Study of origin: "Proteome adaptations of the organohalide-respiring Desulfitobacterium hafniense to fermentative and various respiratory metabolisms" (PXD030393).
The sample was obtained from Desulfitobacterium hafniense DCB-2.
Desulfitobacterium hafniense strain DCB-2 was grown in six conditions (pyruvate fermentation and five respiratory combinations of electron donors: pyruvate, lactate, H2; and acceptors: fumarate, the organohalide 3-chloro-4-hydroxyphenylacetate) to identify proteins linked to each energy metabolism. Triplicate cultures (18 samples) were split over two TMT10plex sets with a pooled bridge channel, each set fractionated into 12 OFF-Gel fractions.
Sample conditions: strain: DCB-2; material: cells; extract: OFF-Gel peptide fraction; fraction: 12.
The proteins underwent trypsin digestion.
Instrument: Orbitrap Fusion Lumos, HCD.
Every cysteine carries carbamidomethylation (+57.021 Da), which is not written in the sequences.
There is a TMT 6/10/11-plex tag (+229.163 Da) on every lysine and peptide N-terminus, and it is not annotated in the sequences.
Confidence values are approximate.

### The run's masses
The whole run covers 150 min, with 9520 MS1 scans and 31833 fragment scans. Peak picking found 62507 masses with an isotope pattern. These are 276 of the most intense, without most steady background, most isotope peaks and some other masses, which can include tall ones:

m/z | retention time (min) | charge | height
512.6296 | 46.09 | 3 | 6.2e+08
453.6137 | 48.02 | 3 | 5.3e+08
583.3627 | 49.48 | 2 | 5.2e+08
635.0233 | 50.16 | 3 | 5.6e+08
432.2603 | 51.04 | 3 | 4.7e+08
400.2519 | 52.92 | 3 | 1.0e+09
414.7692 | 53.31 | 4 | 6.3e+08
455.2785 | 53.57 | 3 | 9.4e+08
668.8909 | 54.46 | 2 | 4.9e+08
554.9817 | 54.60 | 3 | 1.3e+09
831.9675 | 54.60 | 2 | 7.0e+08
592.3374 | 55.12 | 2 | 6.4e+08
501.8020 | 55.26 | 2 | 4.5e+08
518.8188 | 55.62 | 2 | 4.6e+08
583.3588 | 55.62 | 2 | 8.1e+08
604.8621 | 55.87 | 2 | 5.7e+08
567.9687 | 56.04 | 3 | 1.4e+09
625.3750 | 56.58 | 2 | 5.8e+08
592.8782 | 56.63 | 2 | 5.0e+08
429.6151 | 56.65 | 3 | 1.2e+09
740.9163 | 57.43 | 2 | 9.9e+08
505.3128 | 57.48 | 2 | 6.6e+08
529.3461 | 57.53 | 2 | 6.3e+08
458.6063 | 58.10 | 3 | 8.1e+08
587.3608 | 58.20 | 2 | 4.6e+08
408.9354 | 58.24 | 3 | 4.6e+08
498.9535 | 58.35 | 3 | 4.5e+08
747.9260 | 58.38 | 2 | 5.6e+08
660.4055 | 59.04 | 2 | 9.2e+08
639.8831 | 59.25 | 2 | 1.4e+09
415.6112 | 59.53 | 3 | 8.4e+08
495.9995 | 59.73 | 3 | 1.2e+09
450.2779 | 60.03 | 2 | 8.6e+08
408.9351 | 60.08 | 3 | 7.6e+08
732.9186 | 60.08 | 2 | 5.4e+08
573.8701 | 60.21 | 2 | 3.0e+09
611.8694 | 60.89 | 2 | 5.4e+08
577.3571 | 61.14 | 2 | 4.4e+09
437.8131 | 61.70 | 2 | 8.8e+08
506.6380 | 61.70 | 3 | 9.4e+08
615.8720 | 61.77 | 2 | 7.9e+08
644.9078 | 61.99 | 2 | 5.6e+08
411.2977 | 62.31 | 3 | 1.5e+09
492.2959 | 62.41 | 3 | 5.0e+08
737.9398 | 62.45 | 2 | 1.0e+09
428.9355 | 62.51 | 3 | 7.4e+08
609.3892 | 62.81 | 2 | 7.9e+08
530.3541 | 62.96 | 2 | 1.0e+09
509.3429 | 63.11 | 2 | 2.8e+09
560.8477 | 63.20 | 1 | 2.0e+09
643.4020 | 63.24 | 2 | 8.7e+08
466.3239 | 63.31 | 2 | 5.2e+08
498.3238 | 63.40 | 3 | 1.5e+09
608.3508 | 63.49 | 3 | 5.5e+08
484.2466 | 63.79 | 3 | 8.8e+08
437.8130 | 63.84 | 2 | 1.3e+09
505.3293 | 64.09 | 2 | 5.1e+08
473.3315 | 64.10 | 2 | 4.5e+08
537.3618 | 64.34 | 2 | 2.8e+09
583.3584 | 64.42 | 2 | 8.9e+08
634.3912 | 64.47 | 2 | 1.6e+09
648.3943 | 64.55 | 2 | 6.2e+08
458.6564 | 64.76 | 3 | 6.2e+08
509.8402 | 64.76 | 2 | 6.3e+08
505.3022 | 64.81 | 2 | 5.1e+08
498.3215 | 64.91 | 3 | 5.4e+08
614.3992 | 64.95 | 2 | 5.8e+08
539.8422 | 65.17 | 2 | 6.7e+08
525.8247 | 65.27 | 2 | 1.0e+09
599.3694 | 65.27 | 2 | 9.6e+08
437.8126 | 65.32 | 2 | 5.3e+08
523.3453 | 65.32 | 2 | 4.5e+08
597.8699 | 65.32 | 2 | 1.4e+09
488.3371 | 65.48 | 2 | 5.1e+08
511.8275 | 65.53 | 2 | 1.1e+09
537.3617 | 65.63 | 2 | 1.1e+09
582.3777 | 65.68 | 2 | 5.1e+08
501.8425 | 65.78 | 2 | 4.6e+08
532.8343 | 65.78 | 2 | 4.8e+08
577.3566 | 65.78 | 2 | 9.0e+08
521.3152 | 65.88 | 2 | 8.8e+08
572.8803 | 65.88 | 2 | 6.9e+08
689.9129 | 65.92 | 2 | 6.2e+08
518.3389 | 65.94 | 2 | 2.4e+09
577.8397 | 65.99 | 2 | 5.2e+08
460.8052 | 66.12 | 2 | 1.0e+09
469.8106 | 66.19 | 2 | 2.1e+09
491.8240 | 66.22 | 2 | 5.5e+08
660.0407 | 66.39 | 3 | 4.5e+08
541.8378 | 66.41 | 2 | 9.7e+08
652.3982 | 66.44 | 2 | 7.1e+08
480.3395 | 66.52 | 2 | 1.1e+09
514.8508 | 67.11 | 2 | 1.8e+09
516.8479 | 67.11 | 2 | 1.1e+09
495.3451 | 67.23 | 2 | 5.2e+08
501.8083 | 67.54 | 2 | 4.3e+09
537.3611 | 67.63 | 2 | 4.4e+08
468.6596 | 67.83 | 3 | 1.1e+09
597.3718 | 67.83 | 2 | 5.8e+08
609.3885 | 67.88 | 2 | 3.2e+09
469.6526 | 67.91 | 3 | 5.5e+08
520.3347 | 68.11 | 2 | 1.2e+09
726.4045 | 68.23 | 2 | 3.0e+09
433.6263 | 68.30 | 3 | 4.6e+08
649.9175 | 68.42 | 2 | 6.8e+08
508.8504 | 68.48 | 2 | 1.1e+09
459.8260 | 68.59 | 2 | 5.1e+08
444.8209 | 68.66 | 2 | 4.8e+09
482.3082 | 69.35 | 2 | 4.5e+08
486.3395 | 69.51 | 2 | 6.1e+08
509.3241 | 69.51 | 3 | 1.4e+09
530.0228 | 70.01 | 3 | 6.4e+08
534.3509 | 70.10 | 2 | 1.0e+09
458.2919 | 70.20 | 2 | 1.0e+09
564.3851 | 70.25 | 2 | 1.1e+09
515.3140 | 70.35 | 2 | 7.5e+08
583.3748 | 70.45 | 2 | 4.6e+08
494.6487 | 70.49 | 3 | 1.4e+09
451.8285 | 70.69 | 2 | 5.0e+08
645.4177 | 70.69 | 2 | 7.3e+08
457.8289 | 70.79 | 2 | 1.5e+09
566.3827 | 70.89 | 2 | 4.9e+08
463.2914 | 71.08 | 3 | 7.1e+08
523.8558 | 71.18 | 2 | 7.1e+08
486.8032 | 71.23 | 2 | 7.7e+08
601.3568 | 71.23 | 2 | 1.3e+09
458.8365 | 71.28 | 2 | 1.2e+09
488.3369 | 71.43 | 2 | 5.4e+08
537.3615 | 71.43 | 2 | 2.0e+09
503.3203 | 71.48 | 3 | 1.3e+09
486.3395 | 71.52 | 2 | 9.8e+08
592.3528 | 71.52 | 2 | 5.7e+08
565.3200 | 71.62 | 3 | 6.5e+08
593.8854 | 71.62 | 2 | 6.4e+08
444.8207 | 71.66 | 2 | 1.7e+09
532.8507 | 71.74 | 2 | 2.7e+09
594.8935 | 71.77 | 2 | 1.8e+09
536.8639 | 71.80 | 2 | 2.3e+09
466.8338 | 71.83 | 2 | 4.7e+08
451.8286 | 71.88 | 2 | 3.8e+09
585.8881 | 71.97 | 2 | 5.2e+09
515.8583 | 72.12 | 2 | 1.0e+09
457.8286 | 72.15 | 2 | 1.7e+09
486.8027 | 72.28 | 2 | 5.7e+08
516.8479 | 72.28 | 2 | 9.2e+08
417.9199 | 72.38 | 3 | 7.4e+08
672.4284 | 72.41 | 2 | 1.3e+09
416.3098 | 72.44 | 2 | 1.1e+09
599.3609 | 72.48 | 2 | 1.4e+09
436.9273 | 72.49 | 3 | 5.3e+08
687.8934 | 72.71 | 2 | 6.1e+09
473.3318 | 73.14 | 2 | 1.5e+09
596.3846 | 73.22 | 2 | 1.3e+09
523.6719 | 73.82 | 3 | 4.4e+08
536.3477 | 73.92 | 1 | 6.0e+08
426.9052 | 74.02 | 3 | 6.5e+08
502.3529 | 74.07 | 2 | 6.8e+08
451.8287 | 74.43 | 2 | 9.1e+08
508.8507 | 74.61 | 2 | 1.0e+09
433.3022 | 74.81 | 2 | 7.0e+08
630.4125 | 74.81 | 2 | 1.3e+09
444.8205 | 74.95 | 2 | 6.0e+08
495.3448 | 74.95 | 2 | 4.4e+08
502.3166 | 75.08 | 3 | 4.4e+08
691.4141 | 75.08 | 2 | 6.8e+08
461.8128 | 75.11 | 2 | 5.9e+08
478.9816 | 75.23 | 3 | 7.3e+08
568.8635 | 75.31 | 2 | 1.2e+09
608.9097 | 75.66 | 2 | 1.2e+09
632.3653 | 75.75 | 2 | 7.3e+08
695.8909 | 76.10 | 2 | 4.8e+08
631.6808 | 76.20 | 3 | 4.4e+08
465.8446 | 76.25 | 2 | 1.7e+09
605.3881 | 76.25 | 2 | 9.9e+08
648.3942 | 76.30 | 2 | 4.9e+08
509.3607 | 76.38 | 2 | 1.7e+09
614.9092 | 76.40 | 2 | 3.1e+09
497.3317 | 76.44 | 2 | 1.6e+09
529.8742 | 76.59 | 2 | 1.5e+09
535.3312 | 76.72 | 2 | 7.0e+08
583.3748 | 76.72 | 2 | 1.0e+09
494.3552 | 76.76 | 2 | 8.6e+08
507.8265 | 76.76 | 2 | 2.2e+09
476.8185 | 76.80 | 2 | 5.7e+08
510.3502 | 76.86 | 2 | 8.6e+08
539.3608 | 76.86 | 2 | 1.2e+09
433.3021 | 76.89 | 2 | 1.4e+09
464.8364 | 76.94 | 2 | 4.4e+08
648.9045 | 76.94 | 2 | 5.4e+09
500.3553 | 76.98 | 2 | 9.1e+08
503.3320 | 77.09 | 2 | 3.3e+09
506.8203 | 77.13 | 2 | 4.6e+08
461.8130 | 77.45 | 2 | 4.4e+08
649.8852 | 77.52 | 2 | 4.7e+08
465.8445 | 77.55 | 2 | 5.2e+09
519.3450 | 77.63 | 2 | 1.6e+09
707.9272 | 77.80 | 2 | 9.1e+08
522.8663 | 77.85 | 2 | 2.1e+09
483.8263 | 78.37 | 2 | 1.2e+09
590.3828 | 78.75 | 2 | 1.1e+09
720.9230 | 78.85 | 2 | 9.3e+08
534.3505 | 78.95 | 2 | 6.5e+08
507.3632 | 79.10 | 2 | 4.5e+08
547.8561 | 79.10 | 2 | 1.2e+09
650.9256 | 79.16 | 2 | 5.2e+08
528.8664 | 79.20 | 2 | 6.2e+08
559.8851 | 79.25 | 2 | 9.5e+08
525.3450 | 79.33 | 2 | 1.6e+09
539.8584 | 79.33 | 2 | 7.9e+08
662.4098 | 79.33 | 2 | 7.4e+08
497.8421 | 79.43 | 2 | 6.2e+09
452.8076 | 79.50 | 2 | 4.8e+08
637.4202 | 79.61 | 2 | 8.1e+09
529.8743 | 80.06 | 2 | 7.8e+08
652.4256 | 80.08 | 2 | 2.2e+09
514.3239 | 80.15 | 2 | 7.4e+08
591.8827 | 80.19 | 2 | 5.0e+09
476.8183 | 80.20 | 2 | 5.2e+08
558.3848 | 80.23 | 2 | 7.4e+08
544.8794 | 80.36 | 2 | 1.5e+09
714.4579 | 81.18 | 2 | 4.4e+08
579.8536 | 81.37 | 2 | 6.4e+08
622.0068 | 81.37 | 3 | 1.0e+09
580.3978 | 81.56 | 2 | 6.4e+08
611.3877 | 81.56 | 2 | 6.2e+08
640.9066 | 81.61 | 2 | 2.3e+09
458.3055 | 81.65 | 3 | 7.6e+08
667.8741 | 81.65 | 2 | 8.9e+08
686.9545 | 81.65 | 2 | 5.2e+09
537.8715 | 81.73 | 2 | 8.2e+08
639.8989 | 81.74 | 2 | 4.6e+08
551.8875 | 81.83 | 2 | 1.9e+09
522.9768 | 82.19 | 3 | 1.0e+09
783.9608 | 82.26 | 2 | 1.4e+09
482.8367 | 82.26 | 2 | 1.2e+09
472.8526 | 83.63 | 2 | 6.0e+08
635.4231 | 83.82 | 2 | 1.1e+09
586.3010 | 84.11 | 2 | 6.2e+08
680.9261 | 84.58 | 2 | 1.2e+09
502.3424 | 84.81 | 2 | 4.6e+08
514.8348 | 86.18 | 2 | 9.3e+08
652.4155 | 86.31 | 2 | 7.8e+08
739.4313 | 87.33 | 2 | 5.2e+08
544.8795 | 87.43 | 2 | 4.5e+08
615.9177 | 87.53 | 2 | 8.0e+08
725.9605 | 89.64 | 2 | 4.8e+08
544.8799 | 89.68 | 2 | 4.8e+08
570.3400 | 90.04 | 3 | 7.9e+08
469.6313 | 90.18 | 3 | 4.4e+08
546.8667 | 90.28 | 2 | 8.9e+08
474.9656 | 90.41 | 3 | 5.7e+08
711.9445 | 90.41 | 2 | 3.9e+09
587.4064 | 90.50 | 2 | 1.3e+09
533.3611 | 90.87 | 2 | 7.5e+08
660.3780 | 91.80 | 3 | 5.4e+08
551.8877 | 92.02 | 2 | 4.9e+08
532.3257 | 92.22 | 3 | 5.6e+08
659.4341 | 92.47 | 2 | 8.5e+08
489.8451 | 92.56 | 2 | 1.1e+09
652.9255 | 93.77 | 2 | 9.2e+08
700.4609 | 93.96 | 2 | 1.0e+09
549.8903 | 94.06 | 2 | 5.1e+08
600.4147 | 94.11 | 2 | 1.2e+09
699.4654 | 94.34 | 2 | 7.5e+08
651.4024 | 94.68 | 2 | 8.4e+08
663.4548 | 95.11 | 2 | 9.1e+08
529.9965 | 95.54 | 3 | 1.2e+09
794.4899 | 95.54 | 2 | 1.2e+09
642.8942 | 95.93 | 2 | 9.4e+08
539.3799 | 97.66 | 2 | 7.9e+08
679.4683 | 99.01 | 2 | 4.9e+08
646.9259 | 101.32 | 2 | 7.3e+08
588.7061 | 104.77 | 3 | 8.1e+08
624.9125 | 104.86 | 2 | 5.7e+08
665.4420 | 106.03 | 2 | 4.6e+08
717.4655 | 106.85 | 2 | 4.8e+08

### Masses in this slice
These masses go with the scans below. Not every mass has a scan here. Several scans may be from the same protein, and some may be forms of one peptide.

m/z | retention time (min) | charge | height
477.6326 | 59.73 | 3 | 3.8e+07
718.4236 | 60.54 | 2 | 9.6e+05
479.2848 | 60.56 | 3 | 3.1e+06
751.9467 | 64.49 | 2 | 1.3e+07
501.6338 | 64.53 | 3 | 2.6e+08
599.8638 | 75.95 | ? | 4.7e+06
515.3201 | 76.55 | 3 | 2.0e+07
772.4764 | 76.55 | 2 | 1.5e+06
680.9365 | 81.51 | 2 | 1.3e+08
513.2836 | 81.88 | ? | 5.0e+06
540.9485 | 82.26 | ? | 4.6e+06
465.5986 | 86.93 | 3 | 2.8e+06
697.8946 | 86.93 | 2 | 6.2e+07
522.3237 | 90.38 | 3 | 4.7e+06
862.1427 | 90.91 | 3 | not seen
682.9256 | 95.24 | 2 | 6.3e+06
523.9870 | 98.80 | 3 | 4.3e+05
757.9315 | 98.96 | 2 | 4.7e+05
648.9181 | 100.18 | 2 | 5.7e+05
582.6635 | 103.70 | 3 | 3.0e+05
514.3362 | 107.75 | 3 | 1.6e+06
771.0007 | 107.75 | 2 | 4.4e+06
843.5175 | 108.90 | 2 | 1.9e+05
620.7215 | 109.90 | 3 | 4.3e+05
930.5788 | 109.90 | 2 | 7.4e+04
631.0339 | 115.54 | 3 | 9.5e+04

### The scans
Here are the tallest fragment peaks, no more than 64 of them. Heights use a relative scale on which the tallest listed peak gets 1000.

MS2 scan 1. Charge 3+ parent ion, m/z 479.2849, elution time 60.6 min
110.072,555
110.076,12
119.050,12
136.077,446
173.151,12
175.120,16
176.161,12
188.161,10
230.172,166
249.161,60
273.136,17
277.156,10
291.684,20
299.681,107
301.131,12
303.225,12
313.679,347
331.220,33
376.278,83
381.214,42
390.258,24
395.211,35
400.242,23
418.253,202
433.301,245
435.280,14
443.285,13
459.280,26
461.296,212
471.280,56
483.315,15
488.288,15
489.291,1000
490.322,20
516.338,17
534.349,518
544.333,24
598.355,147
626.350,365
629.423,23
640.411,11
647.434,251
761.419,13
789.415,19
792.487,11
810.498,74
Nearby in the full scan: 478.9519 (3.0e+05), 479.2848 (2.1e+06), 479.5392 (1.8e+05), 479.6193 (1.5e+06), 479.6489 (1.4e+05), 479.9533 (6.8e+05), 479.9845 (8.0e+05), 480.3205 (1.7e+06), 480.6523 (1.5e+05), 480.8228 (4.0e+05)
Identified fragments: imm. H (110.07) | imm. Y (136.08) | cleaved tag (230.17) | YL-CO internal (249.16) | HY-CO internal (273.14) | YL internal (277.16) | HY internal (301.13) | a1 (303.23) | b4^2+ (313.68) | b1 (331.22) | y1 (376.28) | a2 (390.26) | b5^2+ (395.21) | b2-H2O (400.24) | b2 (418.25) | y2 (433.30) | a3 (461.30) | b3-H2O (471.28) | b3 (489.29) | y3-H2O (516.34) | y3 (534.35) | a4 (598.36) | b4 (626.35) | y4-H2O (629.42) | y4 (647.43) | a5 (761.42) | b5 (789.42) | y5-H2O (792.49) | y5 (810.50)
Top hit: TSAHYLTGK
Certainty: almost certain

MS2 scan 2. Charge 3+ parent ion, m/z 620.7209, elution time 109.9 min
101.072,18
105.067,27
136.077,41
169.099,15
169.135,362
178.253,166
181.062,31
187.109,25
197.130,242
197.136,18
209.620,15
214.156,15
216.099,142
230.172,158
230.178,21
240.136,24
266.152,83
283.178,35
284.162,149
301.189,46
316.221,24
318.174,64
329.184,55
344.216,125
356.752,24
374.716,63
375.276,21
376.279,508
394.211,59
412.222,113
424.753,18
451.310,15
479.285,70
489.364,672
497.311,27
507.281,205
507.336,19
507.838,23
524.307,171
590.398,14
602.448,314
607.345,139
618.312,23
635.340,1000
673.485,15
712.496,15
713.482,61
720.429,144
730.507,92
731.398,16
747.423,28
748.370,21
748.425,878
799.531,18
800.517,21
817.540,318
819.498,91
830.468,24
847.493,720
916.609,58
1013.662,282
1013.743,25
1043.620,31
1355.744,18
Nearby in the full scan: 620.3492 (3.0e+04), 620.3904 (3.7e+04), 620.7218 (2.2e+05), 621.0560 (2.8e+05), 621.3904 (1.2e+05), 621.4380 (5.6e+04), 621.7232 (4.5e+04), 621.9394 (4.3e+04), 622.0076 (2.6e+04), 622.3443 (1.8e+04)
Identified fragments: imm. Q (101.07) | imm. Y (136.08) | VS-H2O internal (169.10) | VP-CO internal (169.14) | VS internal (187.11) | VP internal (197.13) | SQ internal (216.10) | cleaved tag (230.17) | PVS-H2O internal (266.15) | PVS internal (284.16) | a1 (316.22) | SQL internal (329.18) | b1 (344.22) | y1 (376.28) | PVSQ internal (412.22) | a2 (479.29) | y2 (489.36) | b2 (507.28) | y7^2+ (507.34) | y7^2+ 13C (507.84) | y3 (602.45) | a3 (607.35) | b3-NH3 (618.31) | b3 (635.34) | y4-H2O (712.50) | y4-NH3 (713.48) | a4 (720.43) | y4 (730.51) | b4-NH3 (731.40) | b4 (748.43) | y5-H2O (799.53) | y5-NH3 (800.52) | y5 (817.54) | a5 (819.50) | b5-NH3 (830.47) | b5 (847.49) | y6 (916.61) | y7 (1013.66) | b7 (1043.62)
Top hit: NYQLVPVSQLLK
Certainty: almost certain

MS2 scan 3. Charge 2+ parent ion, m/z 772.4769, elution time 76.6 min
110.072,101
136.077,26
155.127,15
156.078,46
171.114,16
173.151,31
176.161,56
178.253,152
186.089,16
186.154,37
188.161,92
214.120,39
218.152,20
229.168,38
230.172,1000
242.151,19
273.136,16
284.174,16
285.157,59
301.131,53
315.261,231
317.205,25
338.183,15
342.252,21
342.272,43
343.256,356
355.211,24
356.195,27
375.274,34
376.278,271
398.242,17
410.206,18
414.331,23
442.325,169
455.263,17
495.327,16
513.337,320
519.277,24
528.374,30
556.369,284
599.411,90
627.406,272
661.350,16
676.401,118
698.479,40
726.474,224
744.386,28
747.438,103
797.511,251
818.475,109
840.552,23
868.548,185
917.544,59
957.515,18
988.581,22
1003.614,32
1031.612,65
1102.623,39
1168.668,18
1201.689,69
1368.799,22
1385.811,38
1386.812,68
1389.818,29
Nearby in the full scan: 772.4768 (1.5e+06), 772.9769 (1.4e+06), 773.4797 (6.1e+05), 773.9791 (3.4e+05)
Identified fragments: imm. H (110.07) | imm. Y (136.08) | AV internal (171.11) | NA internal (186.09) | VN internal (214.12) | cleaved tag (230.17) | AVA internal (242.15) | YH-CO internal (273.14) | VNA internal (285.16) | YH internal (301.13) | a1 (315.26) | b1 (343.26) | NAVA internal (356.20) | y1 (376.28) | a2 (414.33) | b2 (442.33) | y2-H2O (495.33) | y2 (513.34) | a3 (528.37) | b3 (556.37) | a4 (599.41) | b4 (627.41) | y3 (676.40) | a5 (698.48) | b5 (726.47) | y4 (747.44) | b6 (797.51) | y5 (818.48) | a7 (840.55) | b7 (868.55) | y6 (917.54) | y7 (988.58) | a8 (1003.61) | b8 (1031.61) | y8 (1102.62) | b9 (1168.67) | y9 (1201.69)
Top hit: IVNAVAAYHK
Certainty: almost certain

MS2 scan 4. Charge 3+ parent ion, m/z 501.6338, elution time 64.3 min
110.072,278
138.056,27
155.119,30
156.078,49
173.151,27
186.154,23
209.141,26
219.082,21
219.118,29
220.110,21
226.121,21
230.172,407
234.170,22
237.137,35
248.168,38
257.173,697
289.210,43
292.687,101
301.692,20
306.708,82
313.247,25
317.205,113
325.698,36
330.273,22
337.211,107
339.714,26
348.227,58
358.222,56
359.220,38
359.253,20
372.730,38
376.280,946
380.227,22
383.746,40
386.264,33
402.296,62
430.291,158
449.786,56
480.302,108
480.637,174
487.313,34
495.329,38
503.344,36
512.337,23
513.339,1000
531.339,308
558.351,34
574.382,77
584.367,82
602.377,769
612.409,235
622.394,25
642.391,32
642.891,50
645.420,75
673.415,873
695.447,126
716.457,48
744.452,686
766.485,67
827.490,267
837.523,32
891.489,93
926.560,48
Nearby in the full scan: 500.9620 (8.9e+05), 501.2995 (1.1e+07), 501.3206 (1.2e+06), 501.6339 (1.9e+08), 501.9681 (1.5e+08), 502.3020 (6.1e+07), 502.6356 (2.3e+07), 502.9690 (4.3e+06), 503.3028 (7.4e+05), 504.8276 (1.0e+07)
Identified fragments: imm. H (110.07) | VH-CO internal (209.14) | AM[Oxidation] internal (219.08) | cleaved tag (230.17) | VH internal (237.14) | y2^2+ (257.17) | a1 (289.21) | y3^2+ (306.71) | b1 (317.21) | y4-CH4SO^2+ (348.23) | y1-NH3 (359.25) | y1 (376.28) | y4^2+ (380.23) | a2 (402.30) | b2 (430.29) | prec-CH4SO^3+ (480.30) | prec-CH4SO^3+ 13C (480.64) | y2-H2O (495.33) | a3 (503.34) | y2 (513.34) | b3 (531.34) | a4 (574.38) | b4-H2O (584.37) | b4 (602.38) | y3 (612.41) | a5 (645.42) | b5 (673.42) | y4-CH4SO (695.45) | a6 (716.46) | b6 (744.45) | y5-CH4SO (766.49) | b7-CH4SO (827.49) | y6-CH4SO (837.52) | b7 (891.49) | b8-CH4SO (926.56)
Top hit: SITAAAM[Oxidation]VHK
Certainty: almost certain

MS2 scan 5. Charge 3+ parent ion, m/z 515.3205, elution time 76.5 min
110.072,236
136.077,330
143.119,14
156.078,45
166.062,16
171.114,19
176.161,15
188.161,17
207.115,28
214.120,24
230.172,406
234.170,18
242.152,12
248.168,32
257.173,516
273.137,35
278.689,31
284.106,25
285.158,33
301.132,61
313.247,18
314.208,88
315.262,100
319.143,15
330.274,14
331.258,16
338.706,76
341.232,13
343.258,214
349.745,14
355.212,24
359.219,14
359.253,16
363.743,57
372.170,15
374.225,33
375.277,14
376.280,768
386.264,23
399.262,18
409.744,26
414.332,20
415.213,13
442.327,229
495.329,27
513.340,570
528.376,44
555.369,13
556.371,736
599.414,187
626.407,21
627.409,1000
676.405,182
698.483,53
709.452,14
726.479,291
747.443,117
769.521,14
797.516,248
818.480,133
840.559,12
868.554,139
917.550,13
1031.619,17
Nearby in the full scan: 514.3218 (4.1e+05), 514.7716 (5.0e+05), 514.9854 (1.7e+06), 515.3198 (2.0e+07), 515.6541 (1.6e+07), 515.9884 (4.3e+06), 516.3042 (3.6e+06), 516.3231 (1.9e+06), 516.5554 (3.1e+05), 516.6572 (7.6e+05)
Same neutral mass as scan 3, at another charge and at about the same time. Shared peaks include that scan's b7, b8, y1, y2, y3, y4, y5 and y6.
Identified fragments: imm. H (110.07) | imm. Y (136.08) | AV-CO internal (143.12) | AV internal (171.11) | VN internal (214.12) | cleaved tag (230.17) | AVA internal (242.15) | y2^2+ (257.17) | YH-CO internal (273.14) | VNA internal (285.16) | YH internal (301.13) | a1 (315.26) | y3^2+ (338.71) | b1 (343.26) | y1-NH3 (359.25) | AYH internal (372.17) | y4^2+ (374.23) | y1 (376.28) | y5^2+ (409.74) | a2 (414.33) | b2 (442.33) | y2-H2O (495.33) | y2 (513.34) | a3 (528.38) | b3 (556.37) | a4 (599.41) | b4 (627.41) | y3 (676.41) | a5 (698.48) | b5-NH3 (709.45) | b5 (726.48) | y4 (747.44) | a6 (769.52) | b6 (797.52) | y5 (818.48) | a7 (840.56) | b7 (868.55) | y6 (917.55) | b8 (1031.62)
Top hit: IVNAVAAYHK
Certainty: almost certain

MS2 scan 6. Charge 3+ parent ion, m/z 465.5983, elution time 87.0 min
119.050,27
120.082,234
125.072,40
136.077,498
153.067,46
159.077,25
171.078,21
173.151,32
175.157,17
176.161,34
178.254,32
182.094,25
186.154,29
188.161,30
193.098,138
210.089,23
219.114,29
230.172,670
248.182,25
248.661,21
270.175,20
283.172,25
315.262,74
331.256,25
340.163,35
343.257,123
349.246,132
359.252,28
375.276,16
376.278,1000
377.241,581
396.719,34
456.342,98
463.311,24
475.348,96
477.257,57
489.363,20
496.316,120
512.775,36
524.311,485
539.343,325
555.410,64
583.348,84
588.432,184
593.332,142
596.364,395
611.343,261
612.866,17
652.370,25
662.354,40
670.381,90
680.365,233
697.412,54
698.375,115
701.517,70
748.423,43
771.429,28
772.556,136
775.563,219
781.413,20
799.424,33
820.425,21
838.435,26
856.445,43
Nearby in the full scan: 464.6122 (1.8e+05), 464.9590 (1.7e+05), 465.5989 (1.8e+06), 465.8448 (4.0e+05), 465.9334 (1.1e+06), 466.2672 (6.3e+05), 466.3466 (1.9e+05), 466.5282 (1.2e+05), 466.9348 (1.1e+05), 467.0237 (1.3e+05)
Identified fragments: imm. F (120.08) | imm. Y (136.08) | TG internal (159.08) | cleaved tag (230.17) | y2^2+ (270.18) | a1 (349.25) | y1-NH3 (359.25) | y1 (376.28) | b1 (377.24) | a2 (496.32) | b2 (524.31) | y2 (539.34) | a3 (583.35) | b3-H2O (593.33) | y3 (596.36) | b3 (611.34) | a4 (670.38) | b4-H2O (680.37) | y4 (697.41) | b4 (698.38) | a5 (771.43) | b5-H2O (781.41) | b5 (799.42) | b6-H2O (838.44) | b6 (856.45)
Top hit: FFSSTGYK
Certainty: almost certain

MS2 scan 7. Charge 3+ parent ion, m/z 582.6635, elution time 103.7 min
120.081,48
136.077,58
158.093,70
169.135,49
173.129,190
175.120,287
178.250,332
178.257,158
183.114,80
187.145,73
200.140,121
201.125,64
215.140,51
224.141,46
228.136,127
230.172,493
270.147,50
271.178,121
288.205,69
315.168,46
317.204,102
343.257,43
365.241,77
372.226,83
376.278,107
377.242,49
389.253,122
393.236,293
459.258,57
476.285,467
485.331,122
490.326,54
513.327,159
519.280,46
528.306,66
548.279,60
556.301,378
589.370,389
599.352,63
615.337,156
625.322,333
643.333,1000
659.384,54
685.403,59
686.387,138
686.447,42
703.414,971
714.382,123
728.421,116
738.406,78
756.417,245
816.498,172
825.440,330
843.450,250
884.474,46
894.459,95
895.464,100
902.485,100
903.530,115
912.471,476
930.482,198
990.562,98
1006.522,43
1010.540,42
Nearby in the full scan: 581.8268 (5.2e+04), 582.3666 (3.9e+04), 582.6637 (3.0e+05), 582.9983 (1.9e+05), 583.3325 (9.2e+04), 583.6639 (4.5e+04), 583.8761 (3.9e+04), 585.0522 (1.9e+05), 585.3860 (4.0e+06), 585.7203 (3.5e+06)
Identified fragments: imm. Y (136.08) | y1-NH3 (158.09) | SL-CO internal (173.13) | y1 (175.12) | SL-H2O internal (183.11) | TL-CO internal (187.15) | IN-CO internal (200.14) | SL internal (201.13) | TL internal (215.14) | IN internal (228.14) | cleaved tag (230.17) | y2-NH3 (271.18) | y2 (288.21) | SIN internal (315.17) | a1 (365.24) | y3-NH3 (372.23) | y3 (389.25) | b1 (393.24) | y4-NH3 (459.26) | y4 (476.29) | a2 (528.31) | b2 (556.30) | y5 (589.37) | a3 (615.34) | b3-H2O (625.32) | b3 (643.33) | y6-H2O (685.40) | y6-NH3 (686.39) | y6 (703.41) | a4 (728.42) | b4-H2O (738.41) | b4 (756.42) | y7 (816.50) | b5-H2O (825.44) | b5 (843.45) | a6 (902.49) | y8 (903.53) | b6-H2O (912.47) | b6 (930.48) | y9 (990.56)
Top hit: YYSLSSINLSTLR
Certainty: almost certain

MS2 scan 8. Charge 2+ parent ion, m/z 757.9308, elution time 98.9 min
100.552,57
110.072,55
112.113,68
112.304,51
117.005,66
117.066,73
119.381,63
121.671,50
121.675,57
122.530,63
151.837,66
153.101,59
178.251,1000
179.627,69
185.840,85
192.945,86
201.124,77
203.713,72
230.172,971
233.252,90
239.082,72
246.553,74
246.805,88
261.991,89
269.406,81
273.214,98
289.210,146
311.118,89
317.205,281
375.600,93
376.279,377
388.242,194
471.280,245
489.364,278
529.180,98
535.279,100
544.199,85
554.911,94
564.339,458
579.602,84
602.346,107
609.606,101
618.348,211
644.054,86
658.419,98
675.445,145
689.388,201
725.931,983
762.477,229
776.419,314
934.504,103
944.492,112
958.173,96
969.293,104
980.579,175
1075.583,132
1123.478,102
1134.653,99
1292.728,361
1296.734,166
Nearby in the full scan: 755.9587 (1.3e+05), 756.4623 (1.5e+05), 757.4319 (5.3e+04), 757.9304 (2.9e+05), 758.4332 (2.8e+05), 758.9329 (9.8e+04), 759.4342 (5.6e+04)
Identified fragments: cleaved tag (230.17) | a1 (289.21) | b1 (317.21) | y1 (376.28) | b2 (388.24) | b3-CH4SO (471.28) | y2 (489.36) | b3 (535.28) | b4-CH4SO (618.35) | y3-NH3 (658.42) | y3 (675.45) | b5-CH4SO (689.39) | prec-CH4SO^2+ (725.93) | y4 (762.48) | b6-CH4SO (776.42) | y6 (980.58) | b8-CH4SO (1075.58) | y8-CH4SO (1134.65)
Top hit: SAM[Oxidation]FASWLK
Certainty: almost certain

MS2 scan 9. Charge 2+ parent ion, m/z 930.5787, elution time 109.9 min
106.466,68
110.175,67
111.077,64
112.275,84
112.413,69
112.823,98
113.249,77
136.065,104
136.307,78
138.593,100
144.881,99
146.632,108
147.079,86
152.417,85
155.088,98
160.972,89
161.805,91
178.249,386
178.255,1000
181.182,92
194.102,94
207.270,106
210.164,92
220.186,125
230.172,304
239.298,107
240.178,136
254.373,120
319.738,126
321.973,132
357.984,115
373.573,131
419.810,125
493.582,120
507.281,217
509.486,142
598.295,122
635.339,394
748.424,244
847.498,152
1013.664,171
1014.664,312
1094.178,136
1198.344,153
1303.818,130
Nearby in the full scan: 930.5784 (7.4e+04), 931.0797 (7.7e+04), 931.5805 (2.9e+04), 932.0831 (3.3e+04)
Same neutral mass as scan 2, in a different charge state and at about the same time. Recurring here: that scan's b2, b3, b4, b5 and y7.
Identified fragments: cleaved tag (230.17) | b2 (507.28) | b3 (635.34) | b4 (748.42) | b5 (847.50) | y7 (1013.66)
Top hit: NYQLVPVSQLLK
Certainty: highly likely

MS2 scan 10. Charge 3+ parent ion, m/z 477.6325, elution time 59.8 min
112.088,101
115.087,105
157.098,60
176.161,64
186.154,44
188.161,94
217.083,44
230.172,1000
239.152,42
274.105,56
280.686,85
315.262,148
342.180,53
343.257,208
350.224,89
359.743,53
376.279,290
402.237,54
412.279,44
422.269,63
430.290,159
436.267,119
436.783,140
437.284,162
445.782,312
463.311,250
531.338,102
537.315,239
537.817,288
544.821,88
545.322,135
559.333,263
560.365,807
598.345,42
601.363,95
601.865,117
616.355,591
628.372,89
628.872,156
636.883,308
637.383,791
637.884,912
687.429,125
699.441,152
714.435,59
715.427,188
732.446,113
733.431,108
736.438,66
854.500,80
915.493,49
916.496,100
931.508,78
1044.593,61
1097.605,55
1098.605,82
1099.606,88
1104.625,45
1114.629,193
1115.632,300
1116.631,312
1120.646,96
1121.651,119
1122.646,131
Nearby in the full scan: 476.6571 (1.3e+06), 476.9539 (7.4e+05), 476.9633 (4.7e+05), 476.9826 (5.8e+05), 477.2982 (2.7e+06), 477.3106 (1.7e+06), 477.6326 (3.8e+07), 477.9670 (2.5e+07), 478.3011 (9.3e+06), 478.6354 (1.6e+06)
Identified fragments: imm. R-NH3 (112.09) | cleaved tag (230.17) | SEG internal (274.11) | y3^2+ (280.69) | a1 (315.26) | b1 (343.26) | y4-NH3^2+ (350.22) | y1 (376.28) | b2-H2O (412.28) | b2 (430.29) | b6^2+ (436.27) | y6^2+ (436.78) | y2 (463.31) | a3 (531.34) | y8^2+ (544.82) | b3 (559.33) | y3 (560.37) | b4-H2O (598.35) | b4 (616.36) | a5 (687.43) | y4-NH3 (699.44) | b5 (715.43) | b6-NH3 (854.50)
Top hit: LSEGVRPSK
Certainty: almost certain

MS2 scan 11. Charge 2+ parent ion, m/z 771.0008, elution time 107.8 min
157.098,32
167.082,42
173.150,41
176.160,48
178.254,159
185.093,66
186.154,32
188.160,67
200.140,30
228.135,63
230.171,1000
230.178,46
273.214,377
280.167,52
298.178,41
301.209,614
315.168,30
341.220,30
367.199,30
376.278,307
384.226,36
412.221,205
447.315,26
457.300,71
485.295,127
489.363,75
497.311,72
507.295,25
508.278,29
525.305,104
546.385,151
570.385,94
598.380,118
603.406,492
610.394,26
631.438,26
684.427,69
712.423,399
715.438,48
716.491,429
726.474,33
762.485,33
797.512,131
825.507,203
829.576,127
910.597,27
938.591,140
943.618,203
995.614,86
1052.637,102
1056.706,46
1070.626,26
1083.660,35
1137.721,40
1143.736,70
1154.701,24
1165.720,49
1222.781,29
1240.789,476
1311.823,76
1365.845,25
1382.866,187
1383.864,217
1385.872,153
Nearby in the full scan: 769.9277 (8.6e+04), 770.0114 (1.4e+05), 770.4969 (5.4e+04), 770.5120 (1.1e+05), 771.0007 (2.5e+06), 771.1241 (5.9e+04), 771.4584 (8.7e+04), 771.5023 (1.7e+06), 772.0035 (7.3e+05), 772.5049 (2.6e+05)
Identified fragments: PS-CO internal (157.10) | PS-H2O internal (167.08) | PS internal (185.09) | LN-CO internal (200.14) | LN internal (228.14) | cleaved tag (230.17) | a1 (273.21) | PSL-H2O internal (280.17) | PSL internal (298.18) | b1 (301.21) | SLN internal (315.17) | LNI internal (341.22) | y1 (376.28) | PSLN internal (412.22) | a3 (457.30) | b3 (485.30) | y2 (489.36) | PSLNI internal (525.31) | y3 (546.39) | a4 (570.39) | b4 (598.38) | y4 (603.41) | a5 (684.43) | b5 (712.42) | y5 (716.49) | prec-NH3^2+ (762.49) | a6 (797.51) | b6 (825.51) | y6 (829.58) | a7 (910.60) | b7 (938.59) | y7 (943.62) | b8 (995.61) | b9 (1052.64) | y8 (1056.71) | a10 (1137.72) | y9 (1143.74) | b10 (1165.72) | y10-H2O (1222.78) | y10 (1240.79)
Top hit: APSLNILGGLK
Certainty: almost certain

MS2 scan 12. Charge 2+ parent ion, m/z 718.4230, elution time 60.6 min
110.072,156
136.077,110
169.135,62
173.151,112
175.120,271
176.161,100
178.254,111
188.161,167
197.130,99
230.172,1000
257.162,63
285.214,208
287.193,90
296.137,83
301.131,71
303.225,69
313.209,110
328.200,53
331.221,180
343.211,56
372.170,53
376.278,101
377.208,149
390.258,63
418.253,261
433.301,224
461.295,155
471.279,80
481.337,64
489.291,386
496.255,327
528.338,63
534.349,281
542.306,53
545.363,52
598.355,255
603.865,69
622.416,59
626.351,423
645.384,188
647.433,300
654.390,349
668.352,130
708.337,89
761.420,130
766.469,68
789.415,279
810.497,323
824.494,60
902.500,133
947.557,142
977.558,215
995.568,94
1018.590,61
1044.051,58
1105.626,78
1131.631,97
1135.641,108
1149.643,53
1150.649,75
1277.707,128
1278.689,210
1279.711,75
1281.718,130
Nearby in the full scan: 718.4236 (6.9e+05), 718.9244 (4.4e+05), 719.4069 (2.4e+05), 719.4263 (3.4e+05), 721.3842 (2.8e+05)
Same neutral mass as scan 1, at another charge and at about the same time. Recurring here: that scan's b3, b4, b5, y1, y2, y3, y4 and y5.
Identified fragments: imm. H (110.07) | imm. Y (136.08) | cleaved tag (230.17) | SAH internal (296.14) | a1 (303.23) | b1 (331.22) | AHY internal (372.17) | y1 (376.28) | a2 (390.26) | b2 (418.25) | y2 (433.30) | a3 (461.30) | b3-H2O (471.28) | b3 (489.29) | y3 (534.35) | a4 (598.36) | b4 (626.35) | y4 (647.43) | a5 (761.42) | b5 (789.42) | y5 (810.50) | b6 (902.50) | y6 (947.56) | y7 (1018.59) | y8 (1105.63)
Top hit: TSAHYLTGK
Certainty: almost certain

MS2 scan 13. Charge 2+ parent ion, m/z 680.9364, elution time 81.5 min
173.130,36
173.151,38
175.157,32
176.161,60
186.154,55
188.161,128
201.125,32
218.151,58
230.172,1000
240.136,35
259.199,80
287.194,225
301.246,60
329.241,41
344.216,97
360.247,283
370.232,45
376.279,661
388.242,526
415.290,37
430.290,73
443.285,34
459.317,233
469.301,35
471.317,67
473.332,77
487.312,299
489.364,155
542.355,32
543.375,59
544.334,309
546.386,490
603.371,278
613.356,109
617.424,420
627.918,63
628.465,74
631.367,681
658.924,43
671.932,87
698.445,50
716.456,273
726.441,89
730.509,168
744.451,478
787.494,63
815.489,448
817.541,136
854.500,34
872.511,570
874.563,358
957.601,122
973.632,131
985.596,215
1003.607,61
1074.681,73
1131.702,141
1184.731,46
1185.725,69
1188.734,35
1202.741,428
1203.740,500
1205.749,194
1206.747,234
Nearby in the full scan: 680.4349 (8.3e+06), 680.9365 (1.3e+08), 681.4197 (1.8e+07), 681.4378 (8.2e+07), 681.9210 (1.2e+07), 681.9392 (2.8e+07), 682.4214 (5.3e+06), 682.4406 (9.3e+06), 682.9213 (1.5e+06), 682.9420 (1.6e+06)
Identified fragments: TV-CO internal (173.13) | TV internal (201.13) | cleaved tag (230.17) | a1 (259.20) | b1 (287.19) | a2 (360.25) | b2-H2O (370.23) | y1 (376.28) | b2 (388.24) | a3 (459.32) | b3-H2O (469.30) | b3 (487.31) | y2 (489.36) | b4 (544.33) | y3 (546.39) | a5 (603.37) | b5-H2O (613.36) | y4 (617.42) | b5 (631.37) | prec-H2O^2+ (671.93) | a6 (716.46) | b6-H2O (726.44) | y5 (730.51) | b6 (744.45) | a7 (787.49) | b7 (815.49) | y6 (817.54) | b8-H2O (854.50) | b8 (872.51) | y7 (874.56) | a9 (957.60) | y8 (973.63) | b9 (985.60) | y9 (1074.68)
Top hit: GTVGSLAGIK
Certainty: almost certain

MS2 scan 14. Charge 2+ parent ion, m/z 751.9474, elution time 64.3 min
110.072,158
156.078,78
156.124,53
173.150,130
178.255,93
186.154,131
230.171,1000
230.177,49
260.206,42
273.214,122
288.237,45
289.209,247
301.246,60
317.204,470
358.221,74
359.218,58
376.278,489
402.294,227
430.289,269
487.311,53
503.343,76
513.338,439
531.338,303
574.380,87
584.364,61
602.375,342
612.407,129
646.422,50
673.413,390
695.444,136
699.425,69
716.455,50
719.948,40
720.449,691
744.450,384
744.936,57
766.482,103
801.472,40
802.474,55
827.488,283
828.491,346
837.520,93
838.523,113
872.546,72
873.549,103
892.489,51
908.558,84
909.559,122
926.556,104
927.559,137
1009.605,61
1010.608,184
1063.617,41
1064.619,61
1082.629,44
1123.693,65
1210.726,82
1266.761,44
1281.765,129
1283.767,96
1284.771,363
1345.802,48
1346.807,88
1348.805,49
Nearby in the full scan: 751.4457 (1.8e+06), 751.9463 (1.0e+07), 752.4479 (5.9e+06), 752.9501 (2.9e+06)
Same neutral mass as scan 4, in a different charge state and at about the same time. The peaks in common include that scan's b2, b3, b4, b5, b6, y1, y2 and y3.
Identified fragments: imm. H (110.07) | cleaved tag (230.17) | a1 (289.21) | b1 (317.20) | y1 (376.28) | a2 (402.29) | b2 (430.29) | a3 (503.34) | y2 (513.34) | b3 (531.34) | a4 (574.38) | b4-H2O (584.36) | b4 (602.38) | y3 (612.41) | b5 (673.41) | y4-CH4SO (695.44) | a6 (716.46) | prec-CH4SO^2+ (719.95) | b6 (744.45) | y5-CH4SO (766.48) | b7-CH4SO (827.49) | y6-CH4SO (837.52) | y7-CH4SO (908.56) | b8-CH4SO (926.56) | y8-CH4SO (1009.61) | b9-CH4SO (1063.62)
Top hit: SITAAAM[Oxidation]VHK
Certainty: almost certain

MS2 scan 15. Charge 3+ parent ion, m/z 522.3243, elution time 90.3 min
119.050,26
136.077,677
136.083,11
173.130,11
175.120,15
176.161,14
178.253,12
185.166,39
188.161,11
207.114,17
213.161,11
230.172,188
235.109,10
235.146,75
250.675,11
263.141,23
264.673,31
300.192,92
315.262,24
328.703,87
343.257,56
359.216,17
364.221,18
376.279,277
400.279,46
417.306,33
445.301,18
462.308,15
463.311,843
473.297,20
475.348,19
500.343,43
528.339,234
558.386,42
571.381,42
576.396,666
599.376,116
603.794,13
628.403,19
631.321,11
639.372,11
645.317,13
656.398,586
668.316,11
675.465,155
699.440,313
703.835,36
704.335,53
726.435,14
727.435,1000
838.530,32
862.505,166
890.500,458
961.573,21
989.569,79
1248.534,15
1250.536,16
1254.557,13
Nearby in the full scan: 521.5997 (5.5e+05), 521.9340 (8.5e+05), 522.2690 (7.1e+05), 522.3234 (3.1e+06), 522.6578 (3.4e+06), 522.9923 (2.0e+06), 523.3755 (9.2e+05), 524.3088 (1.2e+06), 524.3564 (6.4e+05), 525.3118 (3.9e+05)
Identified fragments: imm. Y (136.08) | VL-CO internal (185.17) | AY-CO internal (207.11) | VL internal (213.16) | cleaved tag (230.17) | AY internal (235.11) | YV-CO internal (235.15) | YV internal (263.14) | VLS internal (300.19) | a1 (315.26) | b1 (343.26) | y1 (376.28) | b2 (400.28) | y2-H2O (445.30) | y2 (463.31) | a3 (500.34) | b3 (528.34) | y3-H2O (558.39) | a4 (571.38) | y3 (576.40) | b4 (599.38) | a5 (628.40) | b5-NH3 (639.37) | b5 (656.40) | y4 (675.47) | a6 (699.44) | b6 (727.44) | y5 (838.53) | a7 (862.51) | b7 (890.50) | a8 (961.57) | b8 (989.57)
Top hit: LGQAGAYVLSK
Certainty: almost certain

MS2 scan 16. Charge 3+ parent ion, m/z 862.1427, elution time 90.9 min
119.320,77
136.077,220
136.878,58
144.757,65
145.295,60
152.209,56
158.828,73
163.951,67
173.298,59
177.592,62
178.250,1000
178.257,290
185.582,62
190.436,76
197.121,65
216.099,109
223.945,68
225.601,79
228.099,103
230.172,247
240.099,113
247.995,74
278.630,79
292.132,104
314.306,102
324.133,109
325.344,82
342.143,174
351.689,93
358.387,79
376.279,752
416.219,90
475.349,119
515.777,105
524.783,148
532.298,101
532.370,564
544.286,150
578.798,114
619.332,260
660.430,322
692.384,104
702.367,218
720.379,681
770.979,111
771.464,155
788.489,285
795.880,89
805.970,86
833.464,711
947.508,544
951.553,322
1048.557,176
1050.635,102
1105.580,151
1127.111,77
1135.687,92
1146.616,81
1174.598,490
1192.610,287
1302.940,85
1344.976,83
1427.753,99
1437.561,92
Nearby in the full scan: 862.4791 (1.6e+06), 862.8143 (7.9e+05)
Identified fragments: imm. Y (136.08) | TN internal (216.10) | cleaved tag (230.17) | YQ internal (292.13) | y1 (376.28) | NSTI internal (416.22) | y2 (475.35) | b3 (532.30) | y3 (532.37) | b4 (619.33) | y4 (660.43) | a5 (692.38) | b5-H2O (702.37) | b5 (720.38) | y5-NH3 (771.46) | y5 (788.49) | b6 (833.46) | b7 (947.51) | y6 (951.55) | b8 (1048.56) | b9 (1105.58) | y8 (1135.69) | b10-H2O (1174.60) | b10 (1192.61)
Top hit: STNSTINTGSVASALYQQGVK
Certainty: almost certain

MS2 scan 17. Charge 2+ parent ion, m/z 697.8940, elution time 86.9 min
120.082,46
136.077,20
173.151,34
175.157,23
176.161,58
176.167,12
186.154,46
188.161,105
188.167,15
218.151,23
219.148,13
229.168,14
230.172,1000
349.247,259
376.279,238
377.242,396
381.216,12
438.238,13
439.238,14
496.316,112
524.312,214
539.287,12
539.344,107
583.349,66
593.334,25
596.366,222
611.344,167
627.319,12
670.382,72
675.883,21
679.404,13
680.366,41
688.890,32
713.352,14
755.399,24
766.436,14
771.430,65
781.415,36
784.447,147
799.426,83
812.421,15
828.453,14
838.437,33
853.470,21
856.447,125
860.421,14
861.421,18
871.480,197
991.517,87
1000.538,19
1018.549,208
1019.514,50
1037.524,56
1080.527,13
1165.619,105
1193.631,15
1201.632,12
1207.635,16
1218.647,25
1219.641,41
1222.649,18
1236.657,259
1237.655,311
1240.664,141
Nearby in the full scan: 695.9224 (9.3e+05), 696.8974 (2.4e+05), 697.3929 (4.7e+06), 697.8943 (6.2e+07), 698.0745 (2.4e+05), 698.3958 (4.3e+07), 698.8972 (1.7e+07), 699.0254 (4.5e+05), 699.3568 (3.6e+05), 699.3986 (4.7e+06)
Same neutral mass as scan 6, in a different charge state and at about the same time. Recurring here: that scan's b1, b2, b3, b5, b6, y1, y2 and y3.
Identified fragments: imm. F (120.08) | imm. Y (136.08) | cleaved tag (230.17) | a1 (349.25) | y1 (376.28) | b1 (377.24) | a2 (496.32) | b2 (524.31) | y2 (539.34) | a3 (583.35) | b3-H2O (593.33) | y3 (596.37) | b3 (611.34) | y4-H2O (679.40) | b4-H2O (680.37) | prec-H2O^2+ (688.89) | y5-H2O (766.44) | a5 (771.43) | b5-H2O (781.42) | y5 (784.45) | b5 (799.43) | a6 (828.45) | b6-H2O (838.44) | y6-H2O (853.47) | b6 (856.45) | y6 (871.48) | a7 (991.52) | y7-H2O (1000.54) | y7 (1018.55) | b7 (1019.51)
Top hit: FFSSTGYK
Certainty: almost certain

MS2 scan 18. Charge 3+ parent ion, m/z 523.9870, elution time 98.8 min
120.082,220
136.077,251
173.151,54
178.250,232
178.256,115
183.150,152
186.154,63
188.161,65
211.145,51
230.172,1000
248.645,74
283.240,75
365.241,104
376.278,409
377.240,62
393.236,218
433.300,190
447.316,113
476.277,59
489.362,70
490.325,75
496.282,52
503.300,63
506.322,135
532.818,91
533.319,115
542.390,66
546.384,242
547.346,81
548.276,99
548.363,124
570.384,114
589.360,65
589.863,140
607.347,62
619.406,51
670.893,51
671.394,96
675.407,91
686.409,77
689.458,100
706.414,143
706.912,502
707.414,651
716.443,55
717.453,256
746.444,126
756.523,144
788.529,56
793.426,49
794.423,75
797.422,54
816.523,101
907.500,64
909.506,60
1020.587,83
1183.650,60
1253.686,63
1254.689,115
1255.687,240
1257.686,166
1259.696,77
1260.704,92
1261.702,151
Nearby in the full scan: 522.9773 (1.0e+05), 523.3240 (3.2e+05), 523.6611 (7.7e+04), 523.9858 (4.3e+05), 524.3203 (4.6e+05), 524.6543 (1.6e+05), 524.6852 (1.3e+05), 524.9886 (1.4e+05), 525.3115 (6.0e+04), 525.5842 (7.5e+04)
Identified fragments: imm. F (120.08) | imm. Y (136.08) | cleaved tag (230.17) | y1 (376.28) | b1 (377.24) | y2 (447.32) | b2 (490.33) | y7-H2O^2+ (503.30) | b3 (547.35) | y3 (548.36) | b4 (675.41) | b5 (746.44) | b6 (909.51)
Top hit: FLGQAYLTAK
Certainty: almost certain

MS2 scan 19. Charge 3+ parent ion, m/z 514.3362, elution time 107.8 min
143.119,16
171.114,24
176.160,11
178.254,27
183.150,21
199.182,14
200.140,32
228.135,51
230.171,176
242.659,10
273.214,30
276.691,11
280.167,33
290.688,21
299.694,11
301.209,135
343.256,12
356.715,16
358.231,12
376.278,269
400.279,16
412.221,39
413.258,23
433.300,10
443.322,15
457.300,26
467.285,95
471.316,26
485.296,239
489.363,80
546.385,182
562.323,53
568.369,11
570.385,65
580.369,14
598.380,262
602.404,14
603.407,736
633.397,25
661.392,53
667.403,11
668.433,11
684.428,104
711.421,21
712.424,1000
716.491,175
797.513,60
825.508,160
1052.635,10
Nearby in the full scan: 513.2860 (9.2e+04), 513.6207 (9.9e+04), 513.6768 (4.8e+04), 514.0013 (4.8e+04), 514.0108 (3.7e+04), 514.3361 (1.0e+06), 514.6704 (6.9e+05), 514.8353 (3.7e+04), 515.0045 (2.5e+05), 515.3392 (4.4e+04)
The same neutral mass as scan 11, at another charge and at about the same time. Recurring here: that scan's b5, b6, b9, y1, y2, y3, y4 and y5.
Identified fragments: LG-CO internal (143.12) | LG internal (171.11) | LN-CO internal (200.14) | LN internal (228.14) | cleaved tag (230.17) | a1 (273.21) | b1 (301.21) | y1 (376.28) | PSLN internal (412.22) | a3 (457.30) | b3-H2O (467.29) | b3 (485.30) | y2 (489.36) | y3 (546.39) | a4 (570.39) | b4-H2O (580.37) | b4 (598.38) | y4 (603.41) | a5 (684.43) | b5 (712.42) | y5 (716.49) | a6 (797.51) | b6 (825.51) | b9 (1052.64)
Top hit: APSLNILGGLK
Certainty: almost certain

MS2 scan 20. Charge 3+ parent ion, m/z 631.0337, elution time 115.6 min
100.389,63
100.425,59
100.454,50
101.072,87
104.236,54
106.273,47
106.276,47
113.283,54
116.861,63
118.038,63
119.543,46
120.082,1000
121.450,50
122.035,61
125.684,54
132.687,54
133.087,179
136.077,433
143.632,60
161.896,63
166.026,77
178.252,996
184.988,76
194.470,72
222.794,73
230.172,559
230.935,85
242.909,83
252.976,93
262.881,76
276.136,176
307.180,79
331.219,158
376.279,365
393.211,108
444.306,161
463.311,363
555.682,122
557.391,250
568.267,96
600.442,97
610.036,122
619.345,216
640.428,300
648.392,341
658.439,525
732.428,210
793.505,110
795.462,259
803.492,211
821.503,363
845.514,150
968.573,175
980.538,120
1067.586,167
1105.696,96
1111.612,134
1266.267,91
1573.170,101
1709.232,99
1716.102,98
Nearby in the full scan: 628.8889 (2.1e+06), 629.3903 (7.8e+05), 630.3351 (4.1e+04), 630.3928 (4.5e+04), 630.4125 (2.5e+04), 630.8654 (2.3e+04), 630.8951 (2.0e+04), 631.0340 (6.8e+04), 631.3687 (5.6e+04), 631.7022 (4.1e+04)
Identified fragments: imm. Q (101.07) | imm. F (120.08) | imm. Y (136.08) | cleaved tag (230.17) | FQ internal (276.14) | b1 (331.22) | y1 (376.28) | b2 (444.31) | y2 (463.31) | b3 (557.39) | b4-H2O (640.43) | y4 (648.39) | b4 (658.44) | a5 (793.51) | y5 (795.46) | b5-H2O (803.49) | b5 (821.50) | b6 (968.57)
Top hit: TLLTYFQFGQSK
Certainty: almost certain

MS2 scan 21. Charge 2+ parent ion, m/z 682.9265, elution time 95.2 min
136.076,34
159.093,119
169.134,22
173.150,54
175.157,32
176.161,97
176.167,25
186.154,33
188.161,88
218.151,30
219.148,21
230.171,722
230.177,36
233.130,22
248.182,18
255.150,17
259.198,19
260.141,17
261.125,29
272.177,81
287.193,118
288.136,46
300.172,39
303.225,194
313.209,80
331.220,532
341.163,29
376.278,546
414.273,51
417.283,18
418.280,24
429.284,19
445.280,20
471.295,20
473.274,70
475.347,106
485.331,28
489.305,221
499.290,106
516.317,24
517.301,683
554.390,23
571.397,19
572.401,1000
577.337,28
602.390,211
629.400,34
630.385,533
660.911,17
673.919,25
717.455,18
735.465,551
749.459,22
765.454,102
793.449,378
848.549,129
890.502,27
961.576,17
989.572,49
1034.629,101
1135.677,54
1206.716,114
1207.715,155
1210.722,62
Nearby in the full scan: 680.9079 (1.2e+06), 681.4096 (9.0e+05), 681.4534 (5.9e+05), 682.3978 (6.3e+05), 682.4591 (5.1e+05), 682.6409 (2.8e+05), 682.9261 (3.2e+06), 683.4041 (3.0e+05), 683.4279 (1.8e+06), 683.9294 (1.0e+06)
Identified fragments: imm. Y (136.08) | imm. W (159.09) | cleaved tag (230.17) | YP-CO internal (233.13) | YP internal (261.13) | WI-CO internal (272.18) | WI internal (300.17) | a1 (303.23) | b1 (331.22) | y1 (376.28) | y2 (475.35) | a2 (489.31) | b2-H2O (499.29) | b2 (517.30) | y3-H2O (554.39) | y3 (572.40) | a3 (602.39) | b3 (630.39) | prec-H2O^2+ (673.92) | y4-H2O (717.46) | y4 (735.47) | a4 (765.45) | b4 (793.45) | y5 (848.55) | b5 (890.50) | a6 (961.58) | b6 (989.57) | y6 (1034.63)
Top hit: TWIYPVK
Certainty: almost certain

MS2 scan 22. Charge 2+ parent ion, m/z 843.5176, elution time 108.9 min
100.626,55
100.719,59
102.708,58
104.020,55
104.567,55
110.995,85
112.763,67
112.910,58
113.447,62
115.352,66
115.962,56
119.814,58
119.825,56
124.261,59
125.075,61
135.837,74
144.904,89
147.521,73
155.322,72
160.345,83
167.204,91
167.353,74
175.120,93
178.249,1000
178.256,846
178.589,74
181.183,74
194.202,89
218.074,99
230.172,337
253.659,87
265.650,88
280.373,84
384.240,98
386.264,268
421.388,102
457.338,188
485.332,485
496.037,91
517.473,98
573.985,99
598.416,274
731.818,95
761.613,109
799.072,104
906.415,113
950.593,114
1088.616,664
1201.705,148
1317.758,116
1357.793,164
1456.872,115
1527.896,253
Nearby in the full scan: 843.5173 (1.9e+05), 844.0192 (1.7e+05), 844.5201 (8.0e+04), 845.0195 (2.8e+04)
Identified fragments: y1 (175.12) | cleaved tag (230.17) | b2 (386.26) | a3 (457.34) | b3 (485.33) | b4 (598.42) | b8 (950.59) | y10 (1088.62) | y11 (1201.71) | y13 (1357.79)
Top hit: VGVLPTPGIAYLTR
Certainty: highly likely

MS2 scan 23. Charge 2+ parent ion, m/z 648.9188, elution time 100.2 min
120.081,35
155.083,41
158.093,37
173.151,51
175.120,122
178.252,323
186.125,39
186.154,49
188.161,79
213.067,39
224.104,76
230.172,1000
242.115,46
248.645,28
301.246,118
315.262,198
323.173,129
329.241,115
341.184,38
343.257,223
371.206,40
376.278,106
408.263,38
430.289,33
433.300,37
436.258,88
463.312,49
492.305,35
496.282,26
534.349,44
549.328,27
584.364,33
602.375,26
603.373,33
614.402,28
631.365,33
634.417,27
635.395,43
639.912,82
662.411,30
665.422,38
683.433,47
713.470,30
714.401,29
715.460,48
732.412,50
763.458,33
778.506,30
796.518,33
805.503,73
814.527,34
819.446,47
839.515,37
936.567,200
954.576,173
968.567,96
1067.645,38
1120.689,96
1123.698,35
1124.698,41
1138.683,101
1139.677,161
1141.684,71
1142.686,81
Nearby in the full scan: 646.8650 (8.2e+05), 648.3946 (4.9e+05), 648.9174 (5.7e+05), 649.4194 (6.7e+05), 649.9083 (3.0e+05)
Identified fragments: y1-NH3 (158.09) | y1 (175.12) | cleaved tag (230.17) | a1 (315.26) | P[Oxidation]QV internal (341.18) | b1 (343.26) | y3-NH3 (371.21) | b3 (584.36) | y5 (614.40) | prec-H2O^2+ (639.91) | b4-H2O (665.42) | b4 (683.43) | y6 (713.47) | b5-H2O (778.51) | b5 (796.52) | y8 (954.58)
Top hit: LP[Oxidation]QVLINVR
Certainty: more likely than not

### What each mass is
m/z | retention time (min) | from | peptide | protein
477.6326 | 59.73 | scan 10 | LSEGVRPSK | Glycosyl transferase group 1 (B8FWK2)
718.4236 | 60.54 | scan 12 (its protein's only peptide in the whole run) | TSAHYLTGK | cinA (rests on one peptide)
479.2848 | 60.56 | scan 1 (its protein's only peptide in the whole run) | TSAHYLTGK | cinA (rests on one peptide)
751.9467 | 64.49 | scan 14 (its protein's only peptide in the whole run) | SITAAAM[Oxidation]VHK | CO dehydrogenase/acetyl-CoA synthase delta subunit, TIM barrel (B8FX98) (rests on one peptide)
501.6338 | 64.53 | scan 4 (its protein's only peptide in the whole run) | SITAAAM[Oxidation]VHK | CO dehydrogenase/acetyl-CoA synthase delta subunit, TIM barrel (B8FX98) (rests on one peptide)
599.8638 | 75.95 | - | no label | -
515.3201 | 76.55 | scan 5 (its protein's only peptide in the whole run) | IVNAVAAYHK | coaX (rests on one peptide)
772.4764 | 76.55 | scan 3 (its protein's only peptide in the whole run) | IVNAVAAYHK | coaX (rests on one peptide)
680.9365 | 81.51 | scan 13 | GTVGSLAGIK | glmM
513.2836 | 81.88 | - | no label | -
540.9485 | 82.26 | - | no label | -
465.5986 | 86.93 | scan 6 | FFSSTGYK | glmM
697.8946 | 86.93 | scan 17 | FFSSTGYK | glmM
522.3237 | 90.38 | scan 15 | LGQAGAYVLSK | glmM
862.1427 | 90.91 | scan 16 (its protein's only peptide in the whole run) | STNSTINTGSVASALYQQGVK | succinate dehydrogenase (B8FW22) (rests on one peptide)
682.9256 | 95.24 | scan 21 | TWIYPVK | Glycosyl transferase group 1 (B8FWK2)
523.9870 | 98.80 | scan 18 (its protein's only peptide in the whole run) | FLGQAYLTAK | Phage protein (B8FWB2) (rests on one peptide)
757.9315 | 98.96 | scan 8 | SAM[Oxidation]FASWLK | Glycosyl transferase group 1 (B8FWK2)
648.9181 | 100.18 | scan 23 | LP[Oxidation]QVLINVR (uncertain) | glmM, if the peptide is right
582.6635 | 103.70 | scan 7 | YYSLSSINLSTLR | Glycosyl transferase group 1 (B8FWK2)
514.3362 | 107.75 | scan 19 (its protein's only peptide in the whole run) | APSLNILGGLK | Peptidase M28 (B8FTW6) (rests on one peptide)
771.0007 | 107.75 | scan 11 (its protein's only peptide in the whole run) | APSLNILGGLK | Peptidase M28 (B8FTW6) (rests on one peptide)
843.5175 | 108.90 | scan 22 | VGVLPTPGIAYLTR | glmM
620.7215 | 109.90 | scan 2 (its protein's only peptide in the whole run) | NYQLVPVSQLLK | Polysaccharide deacetylase (B8FYW2) (rests on one peptide)
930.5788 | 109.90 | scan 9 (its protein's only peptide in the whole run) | NYQLVPVSQLLK | Polysaccharide deacetylase (B8FYW2) (rests on one peptide)
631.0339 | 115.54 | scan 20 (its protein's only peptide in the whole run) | TLLTYFQFGQSK | Transcriptional regulator, CdaR (B8FUX3) (rests on one peptide)

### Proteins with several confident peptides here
- Scans 6, 13, 15, 17 and 22: 4 peptides of Phosphoglucosamine mutase (glmM, Q24NW7). These scans cover residues 26-36, 74-87, 111-118 and 165-174 of its 445 residues. Scan 23 may belong here too.
- Scans 7, 8, 10 and 21: 4 peptides of Glycosyl transferase group 1 (Dhaf_4499, B8FWK2). These scans cover residues 71-77, 120-128, 295-307 and 311-319 of its 408 residues.